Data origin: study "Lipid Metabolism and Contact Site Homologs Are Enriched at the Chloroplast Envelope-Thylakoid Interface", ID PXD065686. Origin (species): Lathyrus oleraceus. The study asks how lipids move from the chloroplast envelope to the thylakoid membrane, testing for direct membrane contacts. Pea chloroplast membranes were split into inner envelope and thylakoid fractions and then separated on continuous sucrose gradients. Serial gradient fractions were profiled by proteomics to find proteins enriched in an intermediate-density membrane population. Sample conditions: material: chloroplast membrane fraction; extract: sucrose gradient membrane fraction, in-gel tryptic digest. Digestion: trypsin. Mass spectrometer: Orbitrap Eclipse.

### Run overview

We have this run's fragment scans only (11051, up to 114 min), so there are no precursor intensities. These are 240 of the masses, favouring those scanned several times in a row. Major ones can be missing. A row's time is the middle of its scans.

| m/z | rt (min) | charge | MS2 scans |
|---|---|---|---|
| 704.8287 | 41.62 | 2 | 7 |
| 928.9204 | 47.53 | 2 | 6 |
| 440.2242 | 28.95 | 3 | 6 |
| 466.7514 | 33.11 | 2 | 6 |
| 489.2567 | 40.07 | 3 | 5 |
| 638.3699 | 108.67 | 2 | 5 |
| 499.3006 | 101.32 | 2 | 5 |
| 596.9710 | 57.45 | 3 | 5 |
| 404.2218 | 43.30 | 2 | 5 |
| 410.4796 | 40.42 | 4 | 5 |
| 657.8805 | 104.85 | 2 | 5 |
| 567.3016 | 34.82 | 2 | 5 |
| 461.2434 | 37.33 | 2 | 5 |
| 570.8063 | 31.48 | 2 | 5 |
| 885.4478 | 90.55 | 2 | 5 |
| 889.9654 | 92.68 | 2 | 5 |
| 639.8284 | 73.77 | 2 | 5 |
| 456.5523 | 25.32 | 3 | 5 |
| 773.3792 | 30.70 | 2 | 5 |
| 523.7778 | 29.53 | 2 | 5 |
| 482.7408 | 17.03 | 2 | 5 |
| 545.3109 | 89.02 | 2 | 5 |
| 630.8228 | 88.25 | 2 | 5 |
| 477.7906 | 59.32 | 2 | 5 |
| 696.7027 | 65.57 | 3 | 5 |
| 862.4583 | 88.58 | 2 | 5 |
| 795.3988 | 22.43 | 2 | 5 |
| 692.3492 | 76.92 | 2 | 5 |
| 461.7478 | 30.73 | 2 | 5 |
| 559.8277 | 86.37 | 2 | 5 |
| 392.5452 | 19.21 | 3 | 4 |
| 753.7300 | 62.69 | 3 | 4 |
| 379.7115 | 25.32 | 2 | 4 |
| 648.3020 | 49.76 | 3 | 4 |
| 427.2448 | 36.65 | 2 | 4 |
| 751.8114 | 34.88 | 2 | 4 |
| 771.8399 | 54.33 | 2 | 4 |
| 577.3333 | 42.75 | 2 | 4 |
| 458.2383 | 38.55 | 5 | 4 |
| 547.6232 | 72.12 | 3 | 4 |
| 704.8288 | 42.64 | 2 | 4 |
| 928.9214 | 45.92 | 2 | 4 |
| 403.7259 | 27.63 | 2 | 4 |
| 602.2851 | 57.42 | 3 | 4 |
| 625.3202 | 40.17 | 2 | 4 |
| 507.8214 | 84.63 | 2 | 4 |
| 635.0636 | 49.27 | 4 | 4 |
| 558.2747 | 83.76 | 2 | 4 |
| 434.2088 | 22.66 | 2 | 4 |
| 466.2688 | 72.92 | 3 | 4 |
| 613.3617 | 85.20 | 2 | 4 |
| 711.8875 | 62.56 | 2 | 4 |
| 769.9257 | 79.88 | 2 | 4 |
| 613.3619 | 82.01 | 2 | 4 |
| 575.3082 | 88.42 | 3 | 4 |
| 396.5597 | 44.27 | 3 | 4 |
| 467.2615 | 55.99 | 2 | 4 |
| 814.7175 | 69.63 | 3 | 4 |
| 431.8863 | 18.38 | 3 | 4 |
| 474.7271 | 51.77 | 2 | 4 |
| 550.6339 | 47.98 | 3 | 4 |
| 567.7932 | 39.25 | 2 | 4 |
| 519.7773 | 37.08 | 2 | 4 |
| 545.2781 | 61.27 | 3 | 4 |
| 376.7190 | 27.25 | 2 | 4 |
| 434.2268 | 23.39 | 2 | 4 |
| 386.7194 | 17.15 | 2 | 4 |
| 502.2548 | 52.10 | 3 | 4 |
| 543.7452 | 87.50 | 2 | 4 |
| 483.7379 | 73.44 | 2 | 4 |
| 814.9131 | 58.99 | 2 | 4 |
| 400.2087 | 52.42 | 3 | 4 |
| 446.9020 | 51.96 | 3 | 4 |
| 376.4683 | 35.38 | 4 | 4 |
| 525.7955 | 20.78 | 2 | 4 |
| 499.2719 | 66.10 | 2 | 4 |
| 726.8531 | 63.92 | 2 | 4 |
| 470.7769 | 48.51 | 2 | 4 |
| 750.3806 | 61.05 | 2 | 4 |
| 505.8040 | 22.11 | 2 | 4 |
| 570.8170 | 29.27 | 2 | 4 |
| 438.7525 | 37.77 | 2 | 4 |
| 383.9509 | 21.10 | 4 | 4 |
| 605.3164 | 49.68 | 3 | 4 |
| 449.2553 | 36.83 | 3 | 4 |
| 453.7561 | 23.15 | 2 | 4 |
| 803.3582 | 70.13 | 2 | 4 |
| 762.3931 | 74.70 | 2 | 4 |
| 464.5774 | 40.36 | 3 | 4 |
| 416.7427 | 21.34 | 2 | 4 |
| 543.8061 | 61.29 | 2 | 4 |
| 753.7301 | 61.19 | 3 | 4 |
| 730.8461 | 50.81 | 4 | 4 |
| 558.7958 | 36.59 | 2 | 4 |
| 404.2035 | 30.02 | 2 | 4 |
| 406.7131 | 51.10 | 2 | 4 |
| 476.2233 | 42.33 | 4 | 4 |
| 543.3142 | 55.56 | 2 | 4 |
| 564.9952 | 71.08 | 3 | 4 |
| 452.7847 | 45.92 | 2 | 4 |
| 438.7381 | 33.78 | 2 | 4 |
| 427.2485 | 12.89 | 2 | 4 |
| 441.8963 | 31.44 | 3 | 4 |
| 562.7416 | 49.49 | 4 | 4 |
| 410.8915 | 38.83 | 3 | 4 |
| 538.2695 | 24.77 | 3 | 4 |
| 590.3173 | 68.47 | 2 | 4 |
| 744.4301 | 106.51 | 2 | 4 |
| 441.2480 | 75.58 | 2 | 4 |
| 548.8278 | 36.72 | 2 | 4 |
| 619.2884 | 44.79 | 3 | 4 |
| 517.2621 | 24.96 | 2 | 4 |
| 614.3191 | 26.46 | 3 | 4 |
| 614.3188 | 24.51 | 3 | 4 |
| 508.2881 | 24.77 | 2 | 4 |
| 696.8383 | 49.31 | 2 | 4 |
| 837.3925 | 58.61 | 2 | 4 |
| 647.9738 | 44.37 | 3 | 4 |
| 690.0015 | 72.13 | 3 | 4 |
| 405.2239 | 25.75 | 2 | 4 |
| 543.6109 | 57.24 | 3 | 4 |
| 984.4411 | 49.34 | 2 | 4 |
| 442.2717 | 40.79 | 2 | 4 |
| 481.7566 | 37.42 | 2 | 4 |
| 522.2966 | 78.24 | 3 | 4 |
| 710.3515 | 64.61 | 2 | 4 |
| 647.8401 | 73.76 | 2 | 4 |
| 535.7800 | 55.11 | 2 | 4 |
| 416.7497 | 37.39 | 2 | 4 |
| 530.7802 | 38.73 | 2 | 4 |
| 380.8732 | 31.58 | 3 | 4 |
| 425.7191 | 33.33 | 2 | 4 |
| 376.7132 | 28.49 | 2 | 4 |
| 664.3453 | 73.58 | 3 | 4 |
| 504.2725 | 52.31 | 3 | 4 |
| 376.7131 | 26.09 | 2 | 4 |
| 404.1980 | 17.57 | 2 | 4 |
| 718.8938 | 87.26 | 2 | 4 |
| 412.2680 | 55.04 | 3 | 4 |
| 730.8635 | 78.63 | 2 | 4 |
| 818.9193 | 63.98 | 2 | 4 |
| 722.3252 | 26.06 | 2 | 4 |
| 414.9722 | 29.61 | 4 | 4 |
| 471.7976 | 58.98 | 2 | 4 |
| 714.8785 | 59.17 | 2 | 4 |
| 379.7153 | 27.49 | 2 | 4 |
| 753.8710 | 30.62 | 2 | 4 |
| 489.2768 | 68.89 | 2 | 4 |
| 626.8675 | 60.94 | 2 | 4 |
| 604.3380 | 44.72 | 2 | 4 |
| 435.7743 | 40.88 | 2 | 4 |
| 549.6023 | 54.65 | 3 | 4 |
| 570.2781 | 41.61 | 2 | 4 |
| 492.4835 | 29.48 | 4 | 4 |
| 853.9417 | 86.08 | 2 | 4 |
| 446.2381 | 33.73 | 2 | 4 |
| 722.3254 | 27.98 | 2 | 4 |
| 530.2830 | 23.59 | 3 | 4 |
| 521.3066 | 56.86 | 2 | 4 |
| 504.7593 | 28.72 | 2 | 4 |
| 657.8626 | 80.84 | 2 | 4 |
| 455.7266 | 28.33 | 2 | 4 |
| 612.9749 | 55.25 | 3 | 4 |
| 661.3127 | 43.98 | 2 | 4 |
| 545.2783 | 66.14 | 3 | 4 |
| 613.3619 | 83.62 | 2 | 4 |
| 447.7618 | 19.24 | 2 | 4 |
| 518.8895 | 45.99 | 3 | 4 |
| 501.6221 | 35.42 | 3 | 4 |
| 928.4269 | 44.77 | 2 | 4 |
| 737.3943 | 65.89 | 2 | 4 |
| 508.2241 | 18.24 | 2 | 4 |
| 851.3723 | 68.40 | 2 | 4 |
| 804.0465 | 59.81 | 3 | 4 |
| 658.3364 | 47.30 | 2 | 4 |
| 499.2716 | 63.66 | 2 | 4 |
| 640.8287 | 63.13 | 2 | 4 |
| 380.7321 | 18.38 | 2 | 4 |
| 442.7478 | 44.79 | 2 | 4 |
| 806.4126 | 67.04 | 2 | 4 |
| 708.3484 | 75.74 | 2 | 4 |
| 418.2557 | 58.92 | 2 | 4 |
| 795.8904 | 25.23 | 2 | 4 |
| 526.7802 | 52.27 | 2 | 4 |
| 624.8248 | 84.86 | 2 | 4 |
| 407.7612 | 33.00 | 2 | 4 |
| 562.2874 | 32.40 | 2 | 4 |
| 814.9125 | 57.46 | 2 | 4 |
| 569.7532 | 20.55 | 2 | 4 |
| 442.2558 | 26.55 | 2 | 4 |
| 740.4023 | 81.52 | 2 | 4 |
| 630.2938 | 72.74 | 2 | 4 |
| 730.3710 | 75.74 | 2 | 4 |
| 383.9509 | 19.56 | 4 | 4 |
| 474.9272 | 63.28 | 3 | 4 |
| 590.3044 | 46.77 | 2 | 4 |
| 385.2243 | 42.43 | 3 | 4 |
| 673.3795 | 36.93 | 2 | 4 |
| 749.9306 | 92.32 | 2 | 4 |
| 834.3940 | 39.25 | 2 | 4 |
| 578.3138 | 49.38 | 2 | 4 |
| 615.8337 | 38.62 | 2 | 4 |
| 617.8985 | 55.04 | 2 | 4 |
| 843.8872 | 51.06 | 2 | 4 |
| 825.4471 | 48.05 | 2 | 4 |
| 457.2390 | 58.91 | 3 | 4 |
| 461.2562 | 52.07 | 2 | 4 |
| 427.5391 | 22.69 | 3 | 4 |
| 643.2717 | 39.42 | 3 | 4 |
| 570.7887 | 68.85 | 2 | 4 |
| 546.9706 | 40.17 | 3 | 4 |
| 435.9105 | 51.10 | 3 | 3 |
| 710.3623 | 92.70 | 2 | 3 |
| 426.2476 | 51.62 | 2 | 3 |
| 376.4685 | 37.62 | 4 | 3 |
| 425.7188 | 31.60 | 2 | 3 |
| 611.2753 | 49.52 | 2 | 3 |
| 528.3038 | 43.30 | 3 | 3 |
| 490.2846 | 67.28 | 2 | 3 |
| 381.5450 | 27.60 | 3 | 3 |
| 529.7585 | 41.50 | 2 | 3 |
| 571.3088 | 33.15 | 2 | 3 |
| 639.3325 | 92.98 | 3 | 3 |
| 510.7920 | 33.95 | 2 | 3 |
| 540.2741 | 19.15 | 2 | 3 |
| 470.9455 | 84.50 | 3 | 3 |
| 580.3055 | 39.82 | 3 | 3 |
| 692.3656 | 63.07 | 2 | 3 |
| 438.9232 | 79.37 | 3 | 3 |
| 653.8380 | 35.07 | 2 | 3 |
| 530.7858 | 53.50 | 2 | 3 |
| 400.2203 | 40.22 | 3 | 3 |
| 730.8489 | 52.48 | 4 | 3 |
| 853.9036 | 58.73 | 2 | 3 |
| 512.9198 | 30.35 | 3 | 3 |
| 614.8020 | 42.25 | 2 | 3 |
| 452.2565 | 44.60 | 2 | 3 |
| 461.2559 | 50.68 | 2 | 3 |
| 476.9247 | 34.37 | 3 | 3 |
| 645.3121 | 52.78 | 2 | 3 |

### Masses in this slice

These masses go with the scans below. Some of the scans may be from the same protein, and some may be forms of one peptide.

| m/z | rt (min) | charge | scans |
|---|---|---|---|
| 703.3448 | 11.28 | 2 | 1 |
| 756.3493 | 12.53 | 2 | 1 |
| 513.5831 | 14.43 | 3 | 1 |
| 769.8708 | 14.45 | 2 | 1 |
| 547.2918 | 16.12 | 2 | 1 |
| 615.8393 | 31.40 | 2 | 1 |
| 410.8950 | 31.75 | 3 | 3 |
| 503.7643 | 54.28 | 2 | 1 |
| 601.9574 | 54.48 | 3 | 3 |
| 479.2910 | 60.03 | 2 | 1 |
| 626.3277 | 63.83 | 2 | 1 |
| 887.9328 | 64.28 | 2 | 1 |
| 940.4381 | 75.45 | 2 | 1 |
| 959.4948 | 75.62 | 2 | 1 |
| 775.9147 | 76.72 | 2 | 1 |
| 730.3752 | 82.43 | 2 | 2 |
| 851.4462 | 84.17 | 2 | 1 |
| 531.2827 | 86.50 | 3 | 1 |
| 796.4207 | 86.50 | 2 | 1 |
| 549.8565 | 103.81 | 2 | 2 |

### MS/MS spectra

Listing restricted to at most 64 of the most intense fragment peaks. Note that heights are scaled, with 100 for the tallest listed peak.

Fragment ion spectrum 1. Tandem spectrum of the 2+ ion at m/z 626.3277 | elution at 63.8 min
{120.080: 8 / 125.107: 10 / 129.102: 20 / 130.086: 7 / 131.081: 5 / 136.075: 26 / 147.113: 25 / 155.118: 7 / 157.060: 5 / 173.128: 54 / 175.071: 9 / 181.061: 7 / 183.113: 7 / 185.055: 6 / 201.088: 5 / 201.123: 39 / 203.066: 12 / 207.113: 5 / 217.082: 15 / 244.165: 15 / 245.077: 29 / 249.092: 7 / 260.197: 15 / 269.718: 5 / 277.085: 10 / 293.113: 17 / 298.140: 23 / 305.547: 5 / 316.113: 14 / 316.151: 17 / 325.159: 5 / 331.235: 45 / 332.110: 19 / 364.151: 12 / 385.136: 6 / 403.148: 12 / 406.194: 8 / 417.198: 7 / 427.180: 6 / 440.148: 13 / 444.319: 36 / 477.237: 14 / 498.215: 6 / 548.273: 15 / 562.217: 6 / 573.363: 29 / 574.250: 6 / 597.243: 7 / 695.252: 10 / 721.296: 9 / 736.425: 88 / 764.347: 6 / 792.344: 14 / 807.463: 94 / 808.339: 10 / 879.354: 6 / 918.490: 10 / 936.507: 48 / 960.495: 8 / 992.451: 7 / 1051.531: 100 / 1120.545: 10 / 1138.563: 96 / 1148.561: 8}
Ranking:
* LSDEAYEIALK (near certain, 99%)
Source protein: a variant or close relative of ATP-dependent zinc metalloprotease FTSH 2 (KIW84_072256, A0A9D4ZU44)
Marked peaks: 129.102 -> y1-H2O, 130.086 -> y1-NH3, 136.075 -> imm(Y), 147.113 -> y1, 173.128 -> a2, 175.071 -> SD-CO internal, 183.113 -> b2-H2O, 185.055 -> SD-H2O internal, 201.088 -> EA internal, 201.123 -> b2, 203.066 -> SD internal, 217.082 -> DE-CO internal, 245.077 -> DE internal, 260.197 -> y2, 293.113 -> YE internal, 298.140 -> b3-H2O, 316.113 -> DEA internal, 316.151 -> b3, 331.235 -> y3, 332.110 -> SDE internal, 364.151 -> EAY internal, 403.148 -> SDEA internal, 427.180 -> b4-H2O, 444.319 -> y4, 477.237 -> AYEI internal, 498.215 -> b5-H2O, 573.363 -> y5, 736.425 -> y6, 807.463 -> y7, 808.339 -> b7, 918.490 -> y8-H2O, 936.507 -> y8, 992.451 -> b9, 1051.531 -> y9, 1120.545 -> y10-H2O, 1138.563 -> y10

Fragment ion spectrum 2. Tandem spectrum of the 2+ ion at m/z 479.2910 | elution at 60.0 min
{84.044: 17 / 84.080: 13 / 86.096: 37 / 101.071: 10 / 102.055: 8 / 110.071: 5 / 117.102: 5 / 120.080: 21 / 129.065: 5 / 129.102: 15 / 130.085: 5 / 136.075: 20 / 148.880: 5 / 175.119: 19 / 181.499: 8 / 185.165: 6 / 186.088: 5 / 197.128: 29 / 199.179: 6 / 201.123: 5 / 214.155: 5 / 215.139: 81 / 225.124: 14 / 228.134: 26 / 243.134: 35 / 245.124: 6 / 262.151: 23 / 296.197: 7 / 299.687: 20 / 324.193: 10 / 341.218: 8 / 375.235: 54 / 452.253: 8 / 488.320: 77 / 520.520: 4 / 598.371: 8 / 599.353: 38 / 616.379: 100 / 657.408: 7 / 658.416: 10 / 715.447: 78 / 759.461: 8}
Ranking:
* ELVQILSR (near certain, 99%)
Source protein: Sulfhydryl oxidase (KIW84_045288, A0A9D5AX23)
Marked peaks: 84.044 -> imm(E-H2O), 86.096 -> imm(L/I), 101.071 -> imm(Q), 102.055 -> a1, 175.119 -> y1, 201.123 -> LS internal, 215.139 -> a2, 225.124 -> b2-H2O, 228.134 -> VQ internal, 243.134 -> b2, 245.124 -> y2-NH3, 262.151 -> y2, 299.687 -> y5-H2O^2, 324.193 -> b3-H2O, 341.218 -> LVQ internal, 375.235 -> y3, 452.253 -> b4-H2O, 488.320 -> y4, 598.371 -> y5-H2O, 599.353 -> y5-NH3, 616.379 -> y5, 715.447 -> y6

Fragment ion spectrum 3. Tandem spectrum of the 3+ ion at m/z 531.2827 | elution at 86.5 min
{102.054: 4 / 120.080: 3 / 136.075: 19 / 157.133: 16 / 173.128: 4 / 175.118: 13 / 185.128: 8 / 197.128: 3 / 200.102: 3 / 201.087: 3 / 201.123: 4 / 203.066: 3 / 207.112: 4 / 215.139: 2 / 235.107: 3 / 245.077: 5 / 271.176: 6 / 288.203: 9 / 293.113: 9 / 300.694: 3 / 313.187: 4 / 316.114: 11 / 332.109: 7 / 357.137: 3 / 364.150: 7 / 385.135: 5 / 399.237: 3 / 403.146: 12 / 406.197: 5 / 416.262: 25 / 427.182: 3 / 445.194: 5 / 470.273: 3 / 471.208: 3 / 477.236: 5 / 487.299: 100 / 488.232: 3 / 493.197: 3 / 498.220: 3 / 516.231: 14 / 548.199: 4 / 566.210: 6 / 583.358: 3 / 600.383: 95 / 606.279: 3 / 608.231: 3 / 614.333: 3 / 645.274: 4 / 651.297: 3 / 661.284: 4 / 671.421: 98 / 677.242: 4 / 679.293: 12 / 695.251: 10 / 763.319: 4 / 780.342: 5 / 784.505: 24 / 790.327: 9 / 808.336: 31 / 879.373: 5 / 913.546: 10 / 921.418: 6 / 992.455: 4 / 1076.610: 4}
Ranking:
* LSDEAYEIALAQIR (near certain, 99%)
Source protein: ATP-dependent zinc metalloprotease FTSH 2 (KIW84_072256, A0A9D4ZU44)
Marked peaks: 102.054 -> imm(E), 136.075 -> imm(Y), 157.133 -> IA-CO internal, 173.128 -> a2, 175.118 -> y1, 185.128 -> IA internal, 200.102 -> AQ internal, 201.087 -> EA internal, 201.123 -> b2, 203.066 -> SD internal, 207.112 -> AY-CO internal, 235.107 -> AY internal, 245.077 -> DE internal, 271.176 -> y2-NH3, 288.203 -> y2, 293.113 -> YE internal, 300.694 -> y5^2, 313.187 -> LAQ internal, 316.114 -> DEA internal, 332.109 -> SDE internal, 364.150 -> EAY internal, 399.237 -> y3-NH3, 403.146 -> SDEA internal, 406.197 -> YEI internal, 416.262 -> y3, 427.182 -> b4-H2O, 445.194 -> b4, 470.273 -> y4-NH3, 477.236 -> AYEI internal, 487.299 -> y4, 488.232 -> a5, 498.220 -> b5-H2O, 516.231 -> b5, 583.358 -> y5-NH3, 600.383 -> y5, 651.297 -> a6, 661.284 -> b6-H2O, 671.421 -> y6, 679.293 -> b6, 780.342 -> a7, 784.505 -> y7, 790.327 -> b7-H2O, 808.336 -> b7, 913.546 -> y8, 921.418 -> b8, 992.455 -> b9, 1076.610 -> y9

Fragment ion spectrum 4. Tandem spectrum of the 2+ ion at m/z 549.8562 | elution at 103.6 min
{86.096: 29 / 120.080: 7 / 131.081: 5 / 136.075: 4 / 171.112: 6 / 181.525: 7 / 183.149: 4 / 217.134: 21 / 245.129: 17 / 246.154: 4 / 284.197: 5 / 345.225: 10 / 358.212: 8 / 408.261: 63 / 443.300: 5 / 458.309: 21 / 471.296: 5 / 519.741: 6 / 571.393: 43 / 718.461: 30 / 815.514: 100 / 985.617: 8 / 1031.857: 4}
Ranking:
* LGLPFLLVAR (near certain, 99%)
Source protein: Sodium-dependent phosphate transport protein 1 (KIW84_054562, A0A9D5AK93)
Marked peaks: 86.096 -> imm(L/I), 120.080 -> imm(F), 171.112 -> b2, 217.134 -> PF-CO internal, 245.129 -> PF internal, 246.154 -> y2, 284.197 -> b3, 345.225 -> y3, 358.212 -> LPF internal, 408.261 -> y7^2, 458.309 -> y4, 471.296 -> LPFL internal, 571.393 -> y5, 718.461 -> y6, 815.514 -> y7, 985.617 -> y9

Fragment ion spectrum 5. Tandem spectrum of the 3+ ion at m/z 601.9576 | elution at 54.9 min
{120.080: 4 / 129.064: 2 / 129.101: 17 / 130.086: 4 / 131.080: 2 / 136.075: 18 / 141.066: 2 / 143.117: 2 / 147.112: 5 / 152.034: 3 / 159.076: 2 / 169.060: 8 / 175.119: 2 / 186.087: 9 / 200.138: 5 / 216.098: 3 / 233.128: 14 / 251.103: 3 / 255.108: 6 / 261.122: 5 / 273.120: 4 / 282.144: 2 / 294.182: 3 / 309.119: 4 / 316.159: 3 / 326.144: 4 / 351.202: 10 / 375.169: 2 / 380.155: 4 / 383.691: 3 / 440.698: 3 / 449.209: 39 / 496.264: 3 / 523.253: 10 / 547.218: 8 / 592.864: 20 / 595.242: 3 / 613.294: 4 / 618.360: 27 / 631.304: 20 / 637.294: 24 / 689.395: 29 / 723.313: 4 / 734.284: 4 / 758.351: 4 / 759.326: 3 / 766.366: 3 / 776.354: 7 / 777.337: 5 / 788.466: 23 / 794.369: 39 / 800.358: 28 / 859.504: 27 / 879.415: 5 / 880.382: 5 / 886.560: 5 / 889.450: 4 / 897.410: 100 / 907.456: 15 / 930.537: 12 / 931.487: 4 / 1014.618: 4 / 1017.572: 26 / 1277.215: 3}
Ranking:
* AKTNTDYLPYNGDGFK (near certain, 99%)
Source protein: Oxygen-evolving enhancer protein 2, chloroplastic (PSBP, P16059)
Marked peaks: 120.080 -> imm(F), 129.101 -> y1-H2O, 130.086 -> y1-NH3, 136.075 -> imm(Y), 147.112 -> y1, 200.138 -> b2, 216.098 -> TN internal, 233.128 -> PY-CO internal, 261.122 -> PY internal, 294.182 -> y2, 316.159 -> b6^2, 351.202 -> y3, 375.169 -> PYN internal, 440.698 -> y8-NH3^2, 449.209 -> y8^2, 523.253 -> y5, 547.218 -> PYNGD internal, 613.294 -> b6-H2O, 631.304 -> b6, 637.294 -> y6, 776.354 -> b7-H2O, 777.337 -> b7-NH3, 794.369 -> b7, 800.358 -> y7, 880.382 -> y8-NH3, 889.450 -> b8-H2O, 897.410 -> y8, 907.456 -> b8

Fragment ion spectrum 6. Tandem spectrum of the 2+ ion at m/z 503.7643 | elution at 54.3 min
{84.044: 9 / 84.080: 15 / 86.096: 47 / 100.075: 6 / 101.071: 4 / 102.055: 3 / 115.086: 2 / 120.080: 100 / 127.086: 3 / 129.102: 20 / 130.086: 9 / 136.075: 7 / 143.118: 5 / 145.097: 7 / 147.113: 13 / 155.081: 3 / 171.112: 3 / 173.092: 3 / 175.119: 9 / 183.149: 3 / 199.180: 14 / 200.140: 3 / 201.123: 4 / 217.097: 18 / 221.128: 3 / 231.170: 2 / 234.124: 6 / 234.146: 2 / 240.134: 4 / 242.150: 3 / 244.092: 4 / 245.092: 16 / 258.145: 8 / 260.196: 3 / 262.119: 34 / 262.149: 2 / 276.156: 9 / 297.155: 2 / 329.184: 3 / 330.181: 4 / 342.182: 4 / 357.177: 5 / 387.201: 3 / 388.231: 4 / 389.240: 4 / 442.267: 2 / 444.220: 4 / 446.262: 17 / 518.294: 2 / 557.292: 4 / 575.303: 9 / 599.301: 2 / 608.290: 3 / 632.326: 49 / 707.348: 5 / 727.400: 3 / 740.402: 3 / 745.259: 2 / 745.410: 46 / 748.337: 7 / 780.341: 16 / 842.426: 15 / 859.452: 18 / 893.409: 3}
Ranking:
* FNLGEGLEK (near certain, 99%)
Source protein: Elongation factor Ts, mitochondrial (EFTS, A0A9D4YQ80)
Marked peaks: 84.044 -> imm(E-H2O), 84.080 -> imm(K-NH3), 86.096 -> imm(L/I), 102.055 -> imm(E), 120.080 -> imm(F), 129.102 -> y1-H2O, 130.086 -> y1-NH3, 143.118 -> LG-CO internal, 147.113 -> y1, 171.112 -> LG internal, 234.124 -> a2, 244.092 -> GEG internal, 245.092 -> b2-NH3, 258.145 -> y2-H2O, 262.119 -> b2, 276.156 -> y2, 357.177 -> LGEG internal, 389.240 -> y3, 446.262 -> y4, 557.292 -> y5-H2O, 575.303 -> y5, 632.326 -> y6, 727.400 -> y7-H2O, 745.410 -> y7, 842.426 -> y8-NH3, 859.452 -> y8

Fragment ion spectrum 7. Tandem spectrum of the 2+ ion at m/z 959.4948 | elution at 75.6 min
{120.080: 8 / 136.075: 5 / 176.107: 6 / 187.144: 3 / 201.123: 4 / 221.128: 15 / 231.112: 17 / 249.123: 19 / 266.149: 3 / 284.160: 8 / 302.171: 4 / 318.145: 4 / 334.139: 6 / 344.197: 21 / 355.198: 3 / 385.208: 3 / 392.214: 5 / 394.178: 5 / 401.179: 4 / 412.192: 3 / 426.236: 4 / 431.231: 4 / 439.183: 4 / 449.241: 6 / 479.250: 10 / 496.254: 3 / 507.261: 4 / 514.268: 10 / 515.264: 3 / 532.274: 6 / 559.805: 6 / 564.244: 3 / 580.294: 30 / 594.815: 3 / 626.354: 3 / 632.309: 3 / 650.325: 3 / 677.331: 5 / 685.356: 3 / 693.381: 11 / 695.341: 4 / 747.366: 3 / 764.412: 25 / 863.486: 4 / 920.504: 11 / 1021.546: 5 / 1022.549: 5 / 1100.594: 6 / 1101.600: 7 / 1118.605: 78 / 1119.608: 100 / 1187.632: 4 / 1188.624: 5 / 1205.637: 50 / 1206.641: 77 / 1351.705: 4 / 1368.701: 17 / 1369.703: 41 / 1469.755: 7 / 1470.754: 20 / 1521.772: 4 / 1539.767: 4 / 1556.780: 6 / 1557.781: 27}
Ranking:
* FTISTYSPTGVAITSSGTK (near certain, 99%)
Source protein: Outer plastidial membrane protein porin (POR1, P42054)
Marked peaks: 120.080 -> imm(F), 136.075 -> imm(Y), 201.123 -> IS internal, 221.128 -> a2, 231.112 -> b2-H2O, 249.123 -> b2, 284.160 -> TIS-H2O internal, 302.171 -> TIS internal, 344.197 -> b3-H2O, 355.198 -> PTGV internal, 392.214 -> y4, 426.236 -> PTGVA internal, 431.231 -> b4-H2O, 439.183 -> STYS internal, 449.241 -> b4, 479.250 -> y5, 532.274 -> b5-H2O, 559.805 -> y12^2, 580.294 -> y6, 594.815 -> y13-NH3^2, 693.381 -> y7, 695.341 -> b6-H2O, 764.412 -> y8, 863.486 -> y9, 920.504 -> y10, 1021.546 -> y11, 1022.549 -> y11+i, 1100.594 -> y12-H2O, 1101.600 -> y12-H2O+i, 1118.605 -> y12, 1119.608 -> y12+i, 1187.632 -> y13-H2O, 1188.624 -> y13-NH3, 1205.637 -> y13, 1368.701 -> y14, 1469.755 -> y15, 1539.767 -> y16-NH3, 1556.780 -> y16

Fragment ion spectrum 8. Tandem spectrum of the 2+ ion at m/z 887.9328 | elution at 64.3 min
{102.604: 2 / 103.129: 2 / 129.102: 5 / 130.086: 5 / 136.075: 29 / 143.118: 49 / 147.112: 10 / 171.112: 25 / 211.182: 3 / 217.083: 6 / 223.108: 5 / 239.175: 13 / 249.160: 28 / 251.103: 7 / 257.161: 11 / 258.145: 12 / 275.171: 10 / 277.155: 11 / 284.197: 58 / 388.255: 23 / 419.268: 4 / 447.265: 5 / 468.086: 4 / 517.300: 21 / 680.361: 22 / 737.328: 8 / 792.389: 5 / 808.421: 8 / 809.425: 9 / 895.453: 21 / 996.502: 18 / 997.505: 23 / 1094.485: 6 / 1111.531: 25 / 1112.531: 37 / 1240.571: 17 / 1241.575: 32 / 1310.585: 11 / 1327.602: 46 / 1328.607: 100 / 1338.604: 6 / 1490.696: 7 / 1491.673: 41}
Ranking: none found

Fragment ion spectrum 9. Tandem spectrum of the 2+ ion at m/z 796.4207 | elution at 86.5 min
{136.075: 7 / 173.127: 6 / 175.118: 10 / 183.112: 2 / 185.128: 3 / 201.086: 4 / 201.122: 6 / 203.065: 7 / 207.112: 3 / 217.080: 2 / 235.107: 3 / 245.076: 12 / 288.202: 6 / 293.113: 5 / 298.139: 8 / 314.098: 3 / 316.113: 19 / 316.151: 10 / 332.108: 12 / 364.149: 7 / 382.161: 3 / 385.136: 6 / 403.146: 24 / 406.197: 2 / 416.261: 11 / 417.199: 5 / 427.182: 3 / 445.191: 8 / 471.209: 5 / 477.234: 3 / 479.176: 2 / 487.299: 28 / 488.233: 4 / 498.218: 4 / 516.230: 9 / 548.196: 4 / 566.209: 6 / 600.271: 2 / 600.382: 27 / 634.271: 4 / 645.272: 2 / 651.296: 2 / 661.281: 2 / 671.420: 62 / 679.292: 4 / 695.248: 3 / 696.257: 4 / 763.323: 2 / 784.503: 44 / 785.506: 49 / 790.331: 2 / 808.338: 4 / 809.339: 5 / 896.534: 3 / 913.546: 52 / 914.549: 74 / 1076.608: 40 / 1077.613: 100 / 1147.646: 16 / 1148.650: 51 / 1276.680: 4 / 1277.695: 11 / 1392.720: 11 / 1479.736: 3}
The same neutral mass as scan 3, in a different charge state and at about the same time. The peaks in common include scan 3's y2, y3, y4, y5, y6, y7, y8 and y9.
Ranking:
* LSDEAYEIALAQIR (near certain, 99%)
Source protein: ATP-dependent zinc metalloprotease FTSH 2 (KIW84_072256, A0A9D4ZU44)
Marked peaks: 136.075 -> imm(Y), 173.127 -> a2, 175.118 -> y1, 183.112 -> b2-H2O, 185.128 -> IA internal, 201.086 -> EA internal, 201.122 -> b2, 203.065 -> SD internal, 207.112 -> AY-CO internal, 217.080 -> DE-CO internal, 235.107 -> AY internal, 245.076 -> DE internal, 288.202 -> y2, 293.113 -> YE internal, 298.139 -> b3-H2O, 314.098 -> SDE-H2O internal, 316.113 -> DEA internal, 316.151 -> b3, 332.108 -> SDE internal, 364.149 -> EAY internal, 403.146 -> SDEA internal, 406.197 -> YEI internal, 416.261 -> y3, 417.199 -> a4, 427.182 -> b4-H2O, 445.191 -> b4, 477.234 -> AYEI internal, 479.176 -> DEAY internal, 487.299 -> y4, 488.233 -> a5, 498.218 -> b5-H2O, 516.230 -> b5, 600.382 -> y5, 651.296 -> a6, 661.281 -> b6-H2O, 671.420 -> y6, 679.292 -> b6, 784.503 -> y7, 790.331 -> b7-H2O, 808.338 -> b7, 913.546 -> y8, 1076.608 -> y9, 1147.646 -> y10, 1276.680 -> y11

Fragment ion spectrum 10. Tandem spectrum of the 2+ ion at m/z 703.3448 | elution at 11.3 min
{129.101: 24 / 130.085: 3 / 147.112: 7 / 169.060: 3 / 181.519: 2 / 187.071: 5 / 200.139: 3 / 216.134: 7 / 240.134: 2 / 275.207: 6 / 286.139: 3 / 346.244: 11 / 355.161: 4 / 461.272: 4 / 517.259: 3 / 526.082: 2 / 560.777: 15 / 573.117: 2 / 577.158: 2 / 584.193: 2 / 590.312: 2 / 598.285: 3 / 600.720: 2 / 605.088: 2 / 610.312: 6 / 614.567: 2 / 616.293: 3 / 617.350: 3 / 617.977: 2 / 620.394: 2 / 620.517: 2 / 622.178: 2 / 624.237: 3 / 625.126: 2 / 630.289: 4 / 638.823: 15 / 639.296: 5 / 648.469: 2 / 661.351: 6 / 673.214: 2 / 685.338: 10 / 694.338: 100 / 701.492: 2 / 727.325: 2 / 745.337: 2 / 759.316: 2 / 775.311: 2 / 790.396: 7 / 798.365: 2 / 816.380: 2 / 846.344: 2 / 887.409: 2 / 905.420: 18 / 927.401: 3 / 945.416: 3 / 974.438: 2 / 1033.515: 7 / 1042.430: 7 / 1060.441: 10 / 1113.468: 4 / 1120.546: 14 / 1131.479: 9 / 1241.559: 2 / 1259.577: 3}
Ranking:
* EGVSKDEAEDAKK (near certain, 99%)
Source protein: 60S ribosomal protein L12 (KIW84_011434, A0A9D5BEX2)
Marked peaks: 129.101 -> y1-H2O, 130.085 -> y1-NH3, 147.112 -> y1, 169.060 -> b2-H2O, 187.071 -> b2, 200.139 -> AK internal, 216.134 -> SK internal, 275.207 -> y2, 286.139 -> b3, 346.244 -> y3, 355.161 -> b4-H2O, 461.272 -> y4, 517.259 -> y9^2, 560.777 -> y10^2, 590.312 -> y5, 598.285 -> b6-H2O, 610.312 -> y11^2, 616.293 -> b6, 630.289 -> b12^2, 638.823 -> y12^2, 661.351 -> y6, 694.338 -> parent-H2O^2, 727.325 -> b7-H2O, 745.337 -> b7, 790.396 -> y7, 798.365 -> b8-H2O, 816.380 -> b8, 887.409 -> y8-H2O, 905.420 -> y8, 927.401 -> b9-H2O, 945.416 -> b9, 1033.515 -> y9, 1042.430 -> b10-H2O, 1060.441 -> b10, 1113.468 -> b11-H2O, 1120.546 -> y10, 1131.479 -> b11, 1241.559 -> b12-H2O, 1259.577 -> b12

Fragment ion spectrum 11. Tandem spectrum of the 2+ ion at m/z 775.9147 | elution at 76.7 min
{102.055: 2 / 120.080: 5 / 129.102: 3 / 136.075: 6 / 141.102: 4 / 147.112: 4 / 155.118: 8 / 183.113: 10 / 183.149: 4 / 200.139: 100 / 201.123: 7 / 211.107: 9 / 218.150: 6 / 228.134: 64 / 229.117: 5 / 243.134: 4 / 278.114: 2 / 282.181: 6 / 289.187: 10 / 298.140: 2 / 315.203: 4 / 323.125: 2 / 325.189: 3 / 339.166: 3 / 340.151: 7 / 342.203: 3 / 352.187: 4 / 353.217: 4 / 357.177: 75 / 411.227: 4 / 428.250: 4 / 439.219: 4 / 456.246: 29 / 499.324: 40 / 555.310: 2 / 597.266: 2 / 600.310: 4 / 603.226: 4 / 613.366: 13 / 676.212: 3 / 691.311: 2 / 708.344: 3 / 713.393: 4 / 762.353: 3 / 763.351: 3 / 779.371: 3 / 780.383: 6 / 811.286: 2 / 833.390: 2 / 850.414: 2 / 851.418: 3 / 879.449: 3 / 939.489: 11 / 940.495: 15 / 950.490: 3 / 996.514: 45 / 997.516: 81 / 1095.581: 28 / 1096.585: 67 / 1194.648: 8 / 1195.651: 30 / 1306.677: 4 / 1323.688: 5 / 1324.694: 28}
Ranking:
* NIEVVGYYNPIAAK (near certain, 99%)
Source protein: 30S ribosomal protein S16 (KIW84_063575, A0A9D4WA72)
Marked peaks: 102.055 -> imm(E), 129.102 -> y1-H2O, 136.075 -> imm(Y), 147.112 -> y1, 200.139 -> a2, 201.123 -> y2-NH3, 211.107 -> b2-NH3, 218.150 -> y2, 228.134 -> b2, 229.117 -> EV internal, 243.134 -> IE internal, 278.114 -> YN internal, 282.181 -> PIA internal, 289.187 -> y3, 325.189 -> NPI internal, 339.166 -> b3-H2O, 340.151 -> b3-NH3, 342.203 -> IEV internal, 353.217 -> PIAA internal, 357.177 -> b3, 428.250 -> a4, 439.219 -> b4-NH3, 456.246 -> b4, 499.324 -> y5, 555.310 -> b5, 613.366 -> y6, 939.489 -> y8, 996.514 -> y9, 1095.581 -> y10, 1194.648 -> y11, 1306.677 -> y12-NH3, 1323.688 -> y12

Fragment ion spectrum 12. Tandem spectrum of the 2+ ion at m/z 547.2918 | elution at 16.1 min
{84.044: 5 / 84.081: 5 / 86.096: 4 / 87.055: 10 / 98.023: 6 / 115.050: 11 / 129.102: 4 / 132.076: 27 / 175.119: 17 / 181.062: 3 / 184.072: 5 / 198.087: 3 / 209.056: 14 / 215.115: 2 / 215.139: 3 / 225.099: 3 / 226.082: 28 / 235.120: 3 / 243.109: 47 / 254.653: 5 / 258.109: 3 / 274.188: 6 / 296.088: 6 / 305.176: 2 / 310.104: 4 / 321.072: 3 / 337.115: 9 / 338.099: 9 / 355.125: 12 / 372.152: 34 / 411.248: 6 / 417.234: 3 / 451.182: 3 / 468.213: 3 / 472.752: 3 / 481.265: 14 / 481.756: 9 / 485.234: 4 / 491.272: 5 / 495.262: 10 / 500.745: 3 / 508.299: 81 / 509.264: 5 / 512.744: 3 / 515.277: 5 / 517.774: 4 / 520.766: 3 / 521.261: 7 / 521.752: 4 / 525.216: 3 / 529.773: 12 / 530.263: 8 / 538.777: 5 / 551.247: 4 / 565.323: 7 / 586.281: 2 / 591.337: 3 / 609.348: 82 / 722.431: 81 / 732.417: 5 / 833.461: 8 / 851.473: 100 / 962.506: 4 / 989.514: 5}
Ranking:
* NQEITPHVR (near certain, 99%)
Source protein: NAD(P)H-quinone oxidoreductase subunit 2, chloroplastic (ndhB, D5MAI3)
Marked peaks: 84.044 -> imm(E-H2O), 86.096 -> imm(L/I), 87.055 -> a1, 175.119 -> y1, 215.115 -> a2, 215.139 -> IT internal, 225.099 -> b2-H2O, 226.082 -> b2-NH3, 235.120 -> PH internal, 243.109 -> b2, 254.653 -> y4^2, 258.109 -> QE internal, 274.188 -> y2, 305.176 -> y5^2, 355.125 -> b3-NH3, 372.152 -> b3, 411.248 -> y3, 417.234 -> y7-H2O^2, 468.213 -> b4-NH3, 481.265 -> y8-H2O^2, 481.756 -> y8-NH3^2, 485.234 -> b4, 491.272 -> y4-NH3, 508.299 -> y4, 538.777 -> parent-NH3^2, 586.281 -> b5, 591.337 -> y5-H2O, 609.348 -> y5, 722.431 -> y6, 833.461 -> y7-H2O, 851.473 -> y7, 962.506 -> y8-NH3

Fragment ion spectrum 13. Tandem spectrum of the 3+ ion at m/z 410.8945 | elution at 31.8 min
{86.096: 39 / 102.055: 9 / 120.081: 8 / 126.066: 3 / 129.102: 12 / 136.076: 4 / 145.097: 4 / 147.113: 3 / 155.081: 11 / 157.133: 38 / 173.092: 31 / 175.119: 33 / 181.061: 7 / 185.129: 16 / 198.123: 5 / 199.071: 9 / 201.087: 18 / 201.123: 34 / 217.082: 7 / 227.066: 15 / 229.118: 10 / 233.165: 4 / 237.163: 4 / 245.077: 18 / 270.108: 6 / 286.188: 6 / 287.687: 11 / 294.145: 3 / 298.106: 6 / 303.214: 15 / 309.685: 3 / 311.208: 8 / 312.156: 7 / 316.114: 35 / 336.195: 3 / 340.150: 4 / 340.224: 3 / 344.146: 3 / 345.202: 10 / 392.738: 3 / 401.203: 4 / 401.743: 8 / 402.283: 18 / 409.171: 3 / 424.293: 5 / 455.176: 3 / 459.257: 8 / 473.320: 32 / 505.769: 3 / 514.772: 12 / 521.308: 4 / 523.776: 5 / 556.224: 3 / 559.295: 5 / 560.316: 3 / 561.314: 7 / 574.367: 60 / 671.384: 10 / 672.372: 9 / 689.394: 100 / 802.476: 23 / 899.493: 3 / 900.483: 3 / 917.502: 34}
Ranking:
* LAEDIDTAVKR (near certain, 99%)
Source protein: ATP-dependent zinc metalloprotease FTSH 2 (KIW84_072256, A0A9D4ZU44)
Marked peaks: 86.096 -> imm(L/I), 102.055 -> imm(E), 145.097 -> TA-CO internal, 155.081 -> TA-H2O internal, 157.133 -> a2, 173.092 -> TA internal, 175.119 -> y1, 185.129 -> b2, 199.071 -> DT-H2O internal, 201.087 -> AE internal, 201.123 -> DI-CO internal, 217.082 -> DT internal, 227.066 -> ED-H2O internal, 229.118 -> DI internal, 237.163 -> y4^2, 245.077 -> ED internal, 286.188 -> y2-NH3, 287.687 -> y5^2, 298.106 -> AED-H2O internal, 303.214 -> y2, 316.114 -> AED internal, 336.195 -> y6-H2O^2, 344.146 -> DID internal, 345.202 -> y6^2, 392.738 -> y7-H2O^2, 401.203 -> IDTA internal, 401.743 -> y7^2, 402.283 -> y3, 459.257 -> y8^2, 473.320 -> y4, 514.772 -> y9-H2O^2, 523.776 -> y9^2, 559.295 -> y10^2, 574.367 -> y5, 671.384 -> y6-H2O, 672.372 -> y6-NH3, 689.394 -> y6, 802.476 -> y7, 899.493 -> y8-H2O, 900.483 -> y8-NH3, 917.502 -> y8

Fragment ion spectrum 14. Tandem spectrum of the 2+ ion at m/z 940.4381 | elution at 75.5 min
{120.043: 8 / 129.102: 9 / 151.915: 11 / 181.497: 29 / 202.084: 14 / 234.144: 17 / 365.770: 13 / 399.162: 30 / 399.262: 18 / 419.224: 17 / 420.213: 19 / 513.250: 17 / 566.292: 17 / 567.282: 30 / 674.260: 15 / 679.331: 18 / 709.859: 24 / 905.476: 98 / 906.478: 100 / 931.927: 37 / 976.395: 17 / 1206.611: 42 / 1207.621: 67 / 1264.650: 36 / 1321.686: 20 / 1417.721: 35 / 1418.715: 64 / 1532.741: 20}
Ranking:
* SGGM[+15.9949]GGPGGPGFPLQFGQ[+0.9840]SK (likely, 70%)
* SGGM[+15.9949]GGPGGPGFPLQ[+0.9840]FGQSK (long shot, 15%)
These differ only in where the modification sits.
Source protein: ATP-dependent zinc metalloprotease FTSH 2 (KIW84_072256, A0A9D4ZU44)
Marked peaks (top candidate): 129.102 -> y1-H2O, 202.084 -> b3, 234.144 -> y2, 399.162 -> b6-CH4SO, 420.213 -> y4, 513.250 -> PGGPGF internal, 567.282 -> y5, 674.260 -> b9, 905.476 -> y8, 906.478 -> y8+i, 931.927 -> parent-NH3^2, 1206.611 -> y11, 1417.721 -> y14

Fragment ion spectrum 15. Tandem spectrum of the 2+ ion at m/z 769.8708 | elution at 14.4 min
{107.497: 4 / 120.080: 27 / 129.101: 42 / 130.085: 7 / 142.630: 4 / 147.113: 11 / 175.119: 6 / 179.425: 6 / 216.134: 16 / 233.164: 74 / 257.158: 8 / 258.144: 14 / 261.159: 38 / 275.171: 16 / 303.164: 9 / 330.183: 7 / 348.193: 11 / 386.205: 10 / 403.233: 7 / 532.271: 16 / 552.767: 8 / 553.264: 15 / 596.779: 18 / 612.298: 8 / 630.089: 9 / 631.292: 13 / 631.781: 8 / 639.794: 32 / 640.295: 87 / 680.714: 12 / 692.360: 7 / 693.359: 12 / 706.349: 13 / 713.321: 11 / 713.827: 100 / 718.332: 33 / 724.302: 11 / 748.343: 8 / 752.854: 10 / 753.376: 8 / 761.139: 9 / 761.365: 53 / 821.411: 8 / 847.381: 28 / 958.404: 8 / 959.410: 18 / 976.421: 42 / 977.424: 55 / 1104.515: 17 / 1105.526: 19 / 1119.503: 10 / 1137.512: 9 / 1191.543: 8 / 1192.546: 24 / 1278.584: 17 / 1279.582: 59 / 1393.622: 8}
Ranking:
* IFSSKEEGEEQQK (near certain, 99%)
Source protein: DUF1279 domain-containing protein (KIW84_074367, A0A9D4VSM0)
Marked peaks: 120.080 -> imm(F), 129.101 -> y1-H2O, 130.085 -> y1-NH3, 147.113 -> y1, 216.134 -> SK internal, 233.164 -> a2, 257.158 -> y2-H2O, 258.144 -> y2-NH3, 261.159 -> b2, 275.171 -> y2, 303.164 -> SSK internal, 330.183 -> b3-H2O, 348.193 -> b3, 386.205 -> y3-NH3, 403.233 -> y3, 532.271 -> y4, 552.767 -> y9^2, 631.292 -> y11-NH3^2, 639.794 -> y11^2, 692.360 -> b6, 713.321 -> y12^2, 718.332 -> y6, 761.365 -> parent-NH3^2, 821.411 -> b7, 847.381 -> y7, 958.404 -> y8-H2O, 959.410 -> y8-NH3, 976.421 -> y8, 1104.515 -> y9, 1105.526 -> y9+i, 1119.503 -> b10-NH3, 1191.543 -> y10, 1278.584 -> y11

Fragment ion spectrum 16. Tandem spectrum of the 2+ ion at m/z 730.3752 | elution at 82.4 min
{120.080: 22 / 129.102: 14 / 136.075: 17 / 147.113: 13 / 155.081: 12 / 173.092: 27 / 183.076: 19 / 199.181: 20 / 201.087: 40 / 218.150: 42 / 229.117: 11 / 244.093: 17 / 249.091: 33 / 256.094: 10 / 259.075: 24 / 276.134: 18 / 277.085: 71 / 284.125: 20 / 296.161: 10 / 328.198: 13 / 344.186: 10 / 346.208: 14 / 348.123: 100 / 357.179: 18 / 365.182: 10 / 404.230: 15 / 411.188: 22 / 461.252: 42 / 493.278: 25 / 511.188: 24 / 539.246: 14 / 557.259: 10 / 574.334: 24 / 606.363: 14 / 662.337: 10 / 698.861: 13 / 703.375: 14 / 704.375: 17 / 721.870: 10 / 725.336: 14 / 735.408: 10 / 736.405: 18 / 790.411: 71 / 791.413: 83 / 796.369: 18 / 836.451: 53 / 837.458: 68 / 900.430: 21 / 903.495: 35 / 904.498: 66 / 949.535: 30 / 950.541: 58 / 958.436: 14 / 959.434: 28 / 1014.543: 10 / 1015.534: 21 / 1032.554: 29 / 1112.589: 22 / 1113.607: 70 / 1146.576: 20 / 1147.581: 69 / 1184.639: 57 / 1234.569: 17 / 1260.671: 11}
Ranking:
* EALDQLSQ[+0.9840]IGWAK (near certain, 99%)
Source protein: Uncharacterized protein (KIW84_071393, A0A9D4VKF0)
Marked peaks: 129.102 -> y1-H2O, 147.113 -> y1, 173.092 -> a2, 183.076 -> b2-H2O, 201.087 -> b2, 218.150 -> y2, 296.161 -> b3-H2O, 357.179 -> LDQ internal, 404.230 -> y3, 411.188 -> b4-H2O, 461.252 -> y4, 539.246 -> b5-H2O, 557.259 -> b5, 574.334 -> y5, 703.375 -> y6, 790.411 -> y7, 903.495 -> y8, 1146.576 -> y10

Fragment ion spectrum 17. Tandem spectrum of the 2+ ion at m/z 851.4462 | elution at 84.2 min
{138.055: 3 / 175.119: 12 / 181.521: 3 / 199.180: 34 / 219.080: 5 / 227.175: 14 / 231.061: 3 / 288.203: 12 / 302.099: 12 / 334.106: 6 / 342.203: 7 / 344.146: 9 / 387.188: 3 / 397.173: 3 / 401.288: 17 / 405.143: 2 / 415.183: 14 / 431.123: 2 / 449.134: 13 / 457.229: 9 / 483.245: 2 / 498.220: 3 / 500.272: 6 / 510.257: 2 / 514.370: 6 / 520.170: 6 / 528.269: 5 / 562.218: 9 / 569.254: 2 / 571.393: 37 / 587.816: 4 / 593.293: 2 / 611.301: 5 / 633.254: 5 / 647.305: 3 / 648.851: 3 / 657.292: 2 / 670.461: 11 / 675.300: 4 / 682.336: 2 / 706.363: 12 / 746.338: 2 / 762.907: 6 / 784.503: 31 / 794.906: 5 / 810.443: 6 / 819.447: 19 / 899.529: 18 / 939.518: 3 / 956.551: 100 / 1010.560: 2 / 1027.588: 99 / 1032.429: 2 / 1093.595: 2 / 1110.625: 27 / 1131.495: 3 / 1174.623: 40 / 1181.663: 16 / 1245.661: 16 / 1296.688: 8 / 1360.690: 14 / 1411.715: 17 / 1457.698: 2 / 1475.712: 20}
Ranking:
* ILDDAM[+15.9949]AGDNVGLLLR (near certain, 99%)
Source protein: Elongation factor Tu, chloroplastic (tufA, O24310)
Marked peaks: 175.119 -> y1, 199.180 -> a2, 219.080 -> AM[+15.9949] internal, 227.175 -> b2, 231.061 -> DD internal, 288.203 -> y2, 302.099 -> DDA internal, 334.106 -> DAM[+15.9949] internal, 342.203 -> b3, 344.146 -> LDD internal, 401.288 -> y3, 405.143 -> DAM[+15.9949]A internal, 415.183 -> LDDA internal, 449.134 -> DDAM[+15.9949] internal, 457.229 -> b4, 500.272 -> a5, 510.257 -> b5-H2O, 514.370 -> y4, 528.269 -> b5, 571.393 -> y5, 587.816 -> y11^2, 611.301 -> b6-CH4SO, 647.305 -> a6, 657.292 -> b6-H2O, 670.461 -> y6, 675.300 -> b6, 682.336 -> b7-CH4SO, 746.338 -> b7, 762.907 -> y15-CH4SO^2, 784.503 -> y7, 794.906 -> y15^2, 819.447 -> parent-CH4SO^2, 899.529 -> y8, 939.518 -> y9-NH3, 956.551 -> y9, 1010.560 -> y10-NH3, 1027.588 -> y10, 1032.429 -> b10, 1110.625 -> y11-CH4SO, 1131.495 -> b11, 1174.623 -> y11, 1181.663 -> y12-CH4SO, 1245.661 -> y12, 1296.688 -> y13-CH4SO, 1360.690 -> y13, 1411.715 -> y14-CH4SO, 1457.698 -> y14-H2O, 1475.712 -> y14

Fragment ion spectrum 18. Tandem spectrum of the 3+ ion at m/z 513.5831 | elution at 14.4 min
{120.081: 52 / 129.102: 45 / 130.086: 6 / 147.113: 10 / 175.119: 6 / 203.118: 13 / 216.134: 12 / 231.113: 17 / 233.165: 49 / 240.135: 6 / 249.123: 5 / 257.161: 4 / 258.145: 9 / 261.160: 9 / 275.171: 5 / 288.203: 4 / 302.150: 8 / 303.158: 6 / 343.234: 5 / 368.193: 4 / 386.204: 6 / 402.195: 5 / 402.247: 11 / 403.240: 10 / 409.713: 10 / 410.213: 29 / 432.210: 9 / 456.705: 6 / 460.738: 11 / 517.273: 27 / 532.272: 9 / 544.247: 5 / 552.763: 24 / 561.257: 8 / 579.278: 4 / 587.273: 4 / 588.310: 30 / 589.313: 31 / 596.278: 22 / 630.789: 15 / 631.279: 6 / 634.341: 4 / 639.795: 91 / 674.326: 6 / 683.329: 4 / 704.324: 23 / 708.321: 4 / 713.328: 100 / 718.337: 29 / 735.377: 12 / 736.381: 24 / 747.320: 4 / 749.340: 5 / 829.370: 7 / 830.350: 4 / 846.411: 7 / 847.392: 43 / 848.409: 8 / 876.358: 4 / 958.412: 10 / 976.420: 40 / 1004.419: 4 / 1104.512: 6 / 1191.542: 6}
Same neutral mass as scan 15, in a different charge state and at about the same time. Shared peaks include scan 15's y4, y6, y8, y9, y9^2, y10, y11^2 and y12^2.
Ranking:
* IFSSKEEGEEQQK (near certain, 99%)
Source protein: DUF1279 domain-containing protein (KIW84_074367, A0A9D4VSM0)
Marked peaks: 120.081 -> imm(F), 129.102 -> y1-H2O, 130.086 -> y1-NH3, 147.113 -> y1, 216.134 -> SK internal, 233.165 -> a2, 257.161 -> y2-H2O, 258.145 -> y2-NH3, 261.160 -> b2, 275.171 -> y2, 386.204 -> y3-NH3, 432.210 -> SSKE internal, 532.272 -> y4, 544.247 -> y9-NH3^2, 552.763 -> y9^2, 587.273 -> y10-H2O^2, 596.278 -> y10^2, 630.789 -> y11-H2O^2, 631.279 -> y11-NH3^2, 639.795 -> y11^2, 704.324 -> y12-H2O^2, 713.328 -> y12^2, 718.337 -> y6, 829.370 -> y7-H2O, 830.350 -> y7-NH3, 958.412 -> y8-H2O, 976.420 -> y8, 1104.512 -> y9, 1191.542 -> y10

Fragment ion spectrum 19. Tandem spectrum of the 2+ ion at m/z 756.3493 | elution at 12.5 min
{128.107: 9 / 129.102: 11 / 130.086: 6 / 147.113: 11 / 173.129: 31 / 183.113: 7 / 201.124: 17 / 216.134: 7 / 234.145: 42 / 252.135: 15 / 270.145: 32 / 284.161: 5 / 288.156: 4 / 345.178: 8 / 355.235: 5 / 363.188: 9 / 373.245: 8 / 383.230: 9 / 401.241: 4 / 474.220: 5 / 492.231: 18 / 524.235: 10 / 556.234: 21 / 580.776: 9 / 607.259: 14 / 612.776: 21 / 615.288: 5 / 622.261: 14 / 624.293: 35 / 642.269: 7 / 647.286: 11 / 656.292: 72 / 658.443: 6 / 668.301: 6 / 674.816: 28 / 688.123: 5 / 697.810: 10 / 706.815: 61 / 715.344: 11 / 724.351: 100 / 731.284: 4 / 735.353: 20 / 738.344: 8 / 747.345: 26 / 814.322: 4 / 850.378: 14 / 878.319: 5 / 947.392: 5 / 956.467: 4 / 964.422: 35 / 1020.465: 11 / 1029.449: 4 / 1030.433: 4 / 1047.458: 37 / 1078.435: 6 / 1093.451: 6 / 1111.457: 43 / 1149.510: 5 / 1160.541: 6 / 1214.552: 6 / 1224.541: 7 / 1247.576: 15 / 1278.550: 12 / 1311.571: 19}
Ranking:
* VTSIM[+15.9949]NDKDEESK (near certain, 99%)
Source protein: Elongation factor Tu, chloroplastic (tufA, O24310)
Marked peaks: 129.102 -> y1-H2O, 130.086 -> y1-NH3, 147.113 -> y1, 173.129 -> a2, 183.113 -> b2-H2O, 201.124 -> b2, 216.134 -> y2-H2O, 234.145 -> y2, 270.145 -> b3-H2O, 288.156 -> b3, 345.178 -> y3-H2O, 363.188 -> y3, 373.245 -> a4, 383.230 -> b4-H2O, 401.241 -> b4, 474.220 -> y4-H2O, 492.231 -> y4, 524.235 -> y9-CH4SO^2, 556.234 -> y9^2, 580.776 -> y10-CH4SO^2, 607.259 -> y5, 612.776 -> y10^2, 624.293 -> y11-CH4SO^2, 647.286 -> y11-H2O^2, 656.292 -> y11^2, 674.816 -> y12-CH4SO^2, 697.810 -> y12-H2O^2, 706.815 -> y12^2, 724.351 -> parent-CH4SO^2, 735.353 -> y6, 747.345 -> parent-H2O^2, 850.378 -> y7, 947.392 -> y8-NH3, 956.467 -> b9-CH4SO, 964.422 -> y8, 1020.465 -> b9, 1047.458 -> y9-CH4SO, 1093.451 -> y9-H2O, 1111.457 -> y9, 1149.510 -> b10, 1160.541 -> y10-CH4SO, 1214.552 -> b11-CH4SO, 1224.541 -> y10, 1247.576 -> y11-CH4SO, 1278.550 -> b11, 1311.571 -> y11

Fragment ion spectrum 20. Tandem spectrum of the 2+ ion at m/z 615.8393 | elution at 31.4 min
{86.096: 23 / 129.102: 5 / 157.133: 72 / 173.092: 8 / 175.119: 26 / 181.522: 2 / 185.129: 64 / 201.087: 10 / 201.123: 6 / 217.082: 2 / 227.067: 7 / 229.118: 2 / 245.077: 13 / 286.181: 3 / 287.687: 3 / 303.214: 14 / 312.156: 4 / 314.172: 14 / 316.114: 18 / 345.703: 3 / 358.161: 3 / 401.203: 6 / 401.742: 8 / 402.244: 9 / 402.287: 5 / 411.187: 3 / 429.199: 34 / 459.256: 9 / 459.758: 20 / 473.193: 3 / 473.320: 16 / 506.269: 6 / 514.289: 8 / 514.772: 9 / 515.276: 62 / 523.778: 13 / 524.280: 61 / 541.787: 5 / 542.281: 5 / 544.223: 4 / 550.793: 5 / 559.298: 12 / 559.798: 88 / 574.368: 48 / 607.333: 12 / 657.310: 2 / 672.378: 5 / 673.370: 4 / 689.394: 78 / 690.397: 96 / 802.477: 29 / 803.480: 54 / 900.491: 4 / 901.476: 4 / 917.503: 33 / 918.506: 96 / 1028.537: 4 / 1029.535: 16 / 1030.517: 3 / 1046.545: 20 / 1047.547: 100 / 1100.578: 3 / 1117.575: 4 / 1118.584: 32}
The same neutral mass as scan 13, in a different charge state and at about the same time. Shared peaks include that scan's y5^2, y6, y7, y7^2, y8, y8^2, y9^2 and y10^2.
Ranking:
* LAEDIDTAVKR (near certain, 99%)
Source protein: ATP-dependent zinc metalloprotease FTSH 2 (KIW84_072256, A0A9D4ZU44)
Marked peaks: 86.096 -> imm(L/I), 157.133 -> a2, 173.092 -> TA internal, 175.119 -> y1, 185.129 -> b2, 201.087 -> AE internal, 201.123 -> DI-CO internal, 217.082 -> DT internal, 227.067 -> ED-H2O internal, 229.118 -> DI internal, 245.077 -> ED internal, 287.687 -> y5^2, 303.214 -> y2, 314.172 -> b3, 316.114 -> AED internal, 358.161 -> EDI internal, 401.203 -> a4, 401.742 -> y7^2, 402.287 -> y3, 411.187 -> b4-H2O, 429.199 -> b4, 459.256 -> y8^2, 473.320 -> y4, 514.289 -> a5, 514.772 -> y9-H2O^2, 523.778 -> y9^2, 542.281 -> b5, 559.298 -> y10^2, 574.368 -> y5, 657.310 -> b6, 689.394 -> y6, 802.477 -> y7, 917.503 -> y8, 1028.537 -> y9-H2O, 1046.545 -> y9, 1117.575 -> y10

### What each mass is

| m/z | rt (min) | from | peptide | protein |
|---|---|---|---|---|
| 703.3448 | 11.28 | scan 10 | EGVSKDEAEDAKK | 60S ribosomal protein L12 (A0A9D5BEX2) |
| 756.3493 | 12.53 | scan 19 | VTSIM[+15.9949]NDKDEESK | tufA |
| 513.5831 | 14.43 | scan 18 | IFSSKEEGEEQQK | DUF1279 domain-containing protein (A0A9D4VSM0) |
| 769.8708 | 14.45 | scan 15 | IFSSKEEGEEQQK | DUF1279 domain-containing protein (A0A9D4VSM0) |
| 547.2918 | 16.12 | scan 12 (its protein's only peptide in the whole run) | NQEITPHVR | ndhB (rests on one peptide) |
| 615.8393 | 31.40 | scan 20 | LAEDIDTAVKR | ATP-dependent zinc metalloprotease FTSH 2 (A0A9D4ZU44) |
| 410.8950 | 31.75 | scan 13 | LAEDIDTAVKR | ATP-dependent zinc metalloprotease FTSH 2 (A0A9D4ZU44) |
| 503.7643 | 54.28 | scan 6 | FNLGEGLEK | EFTS |
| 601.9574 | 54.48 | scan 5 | AKTNTDYLPYNGDGFK | PSBP |
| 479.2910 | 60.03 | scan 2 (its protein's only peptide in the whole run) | ELVQILSR | Sulfhydryl oxidase (A0A9D5AX23) (rests on one peptide) |
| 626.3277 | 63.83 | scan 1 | LSDEAYEIALK | a variant or close relative of ATP-dependent zinc metalloprotease FTSH 2 (A0A9D4ZU44) |
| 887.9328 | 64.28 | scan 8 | unknown | - |
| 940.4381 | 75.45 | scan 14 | SGGM[+15.9949]GGPGGPGFPLQFGQ[+0.9840]SK (site uncertain) | ATP-dependent zinc metalloprotease FTSH 2 (A0A9D4ZU44) |
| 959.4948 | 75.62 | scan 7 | FTISTYSPTGVAITSSGTK | POR1 |
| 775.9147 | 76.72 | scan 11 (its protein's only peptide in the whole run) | NIEVVGYYNPIAAK | 30S ribosomal protein S16 (A0A9D4WA72) (rests on one peptide) |
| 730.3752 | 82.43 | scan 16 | EALDQLSQ[+0.9840]IGWAK | Uncharacterized protein (A0A9D4VKF0) |
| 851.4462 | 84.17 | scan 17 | ILDDAM[+15.9949]AGDNVGLLLR | tufA |
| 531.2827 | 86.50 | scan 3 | LSDEAYEIALAQIR | ATP-dependent zinc metalloprotease FTSH 2 (A0A9D4ZU44) |
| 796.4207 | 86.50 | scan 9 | LSDEAYEIALAQIR | ATP-dependent zinc metalloprotease FTSH 2 (A0A9D4ZU44) |
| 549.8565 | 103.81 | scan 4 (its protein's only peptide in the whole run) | LGLPFLLVAR | Sodium-dependent phosphate transport protein 1 (A0A9D5AK93) (rests on one peptide) |

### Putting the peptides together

- Scans 1, 3, 9, 13, 14 and 20: 4 peptides of ATP-dependent zinc metalloprotease FTSH 2 (KIW84_072256, A0A9D4ZU44) or of its close relatives.
- Scans 17 and 19: 2 peptides of Elongation factor Tu, chloroplastic (tufA, O24310). These scans cover residues 354-369 and 431-443 of its 488 residues.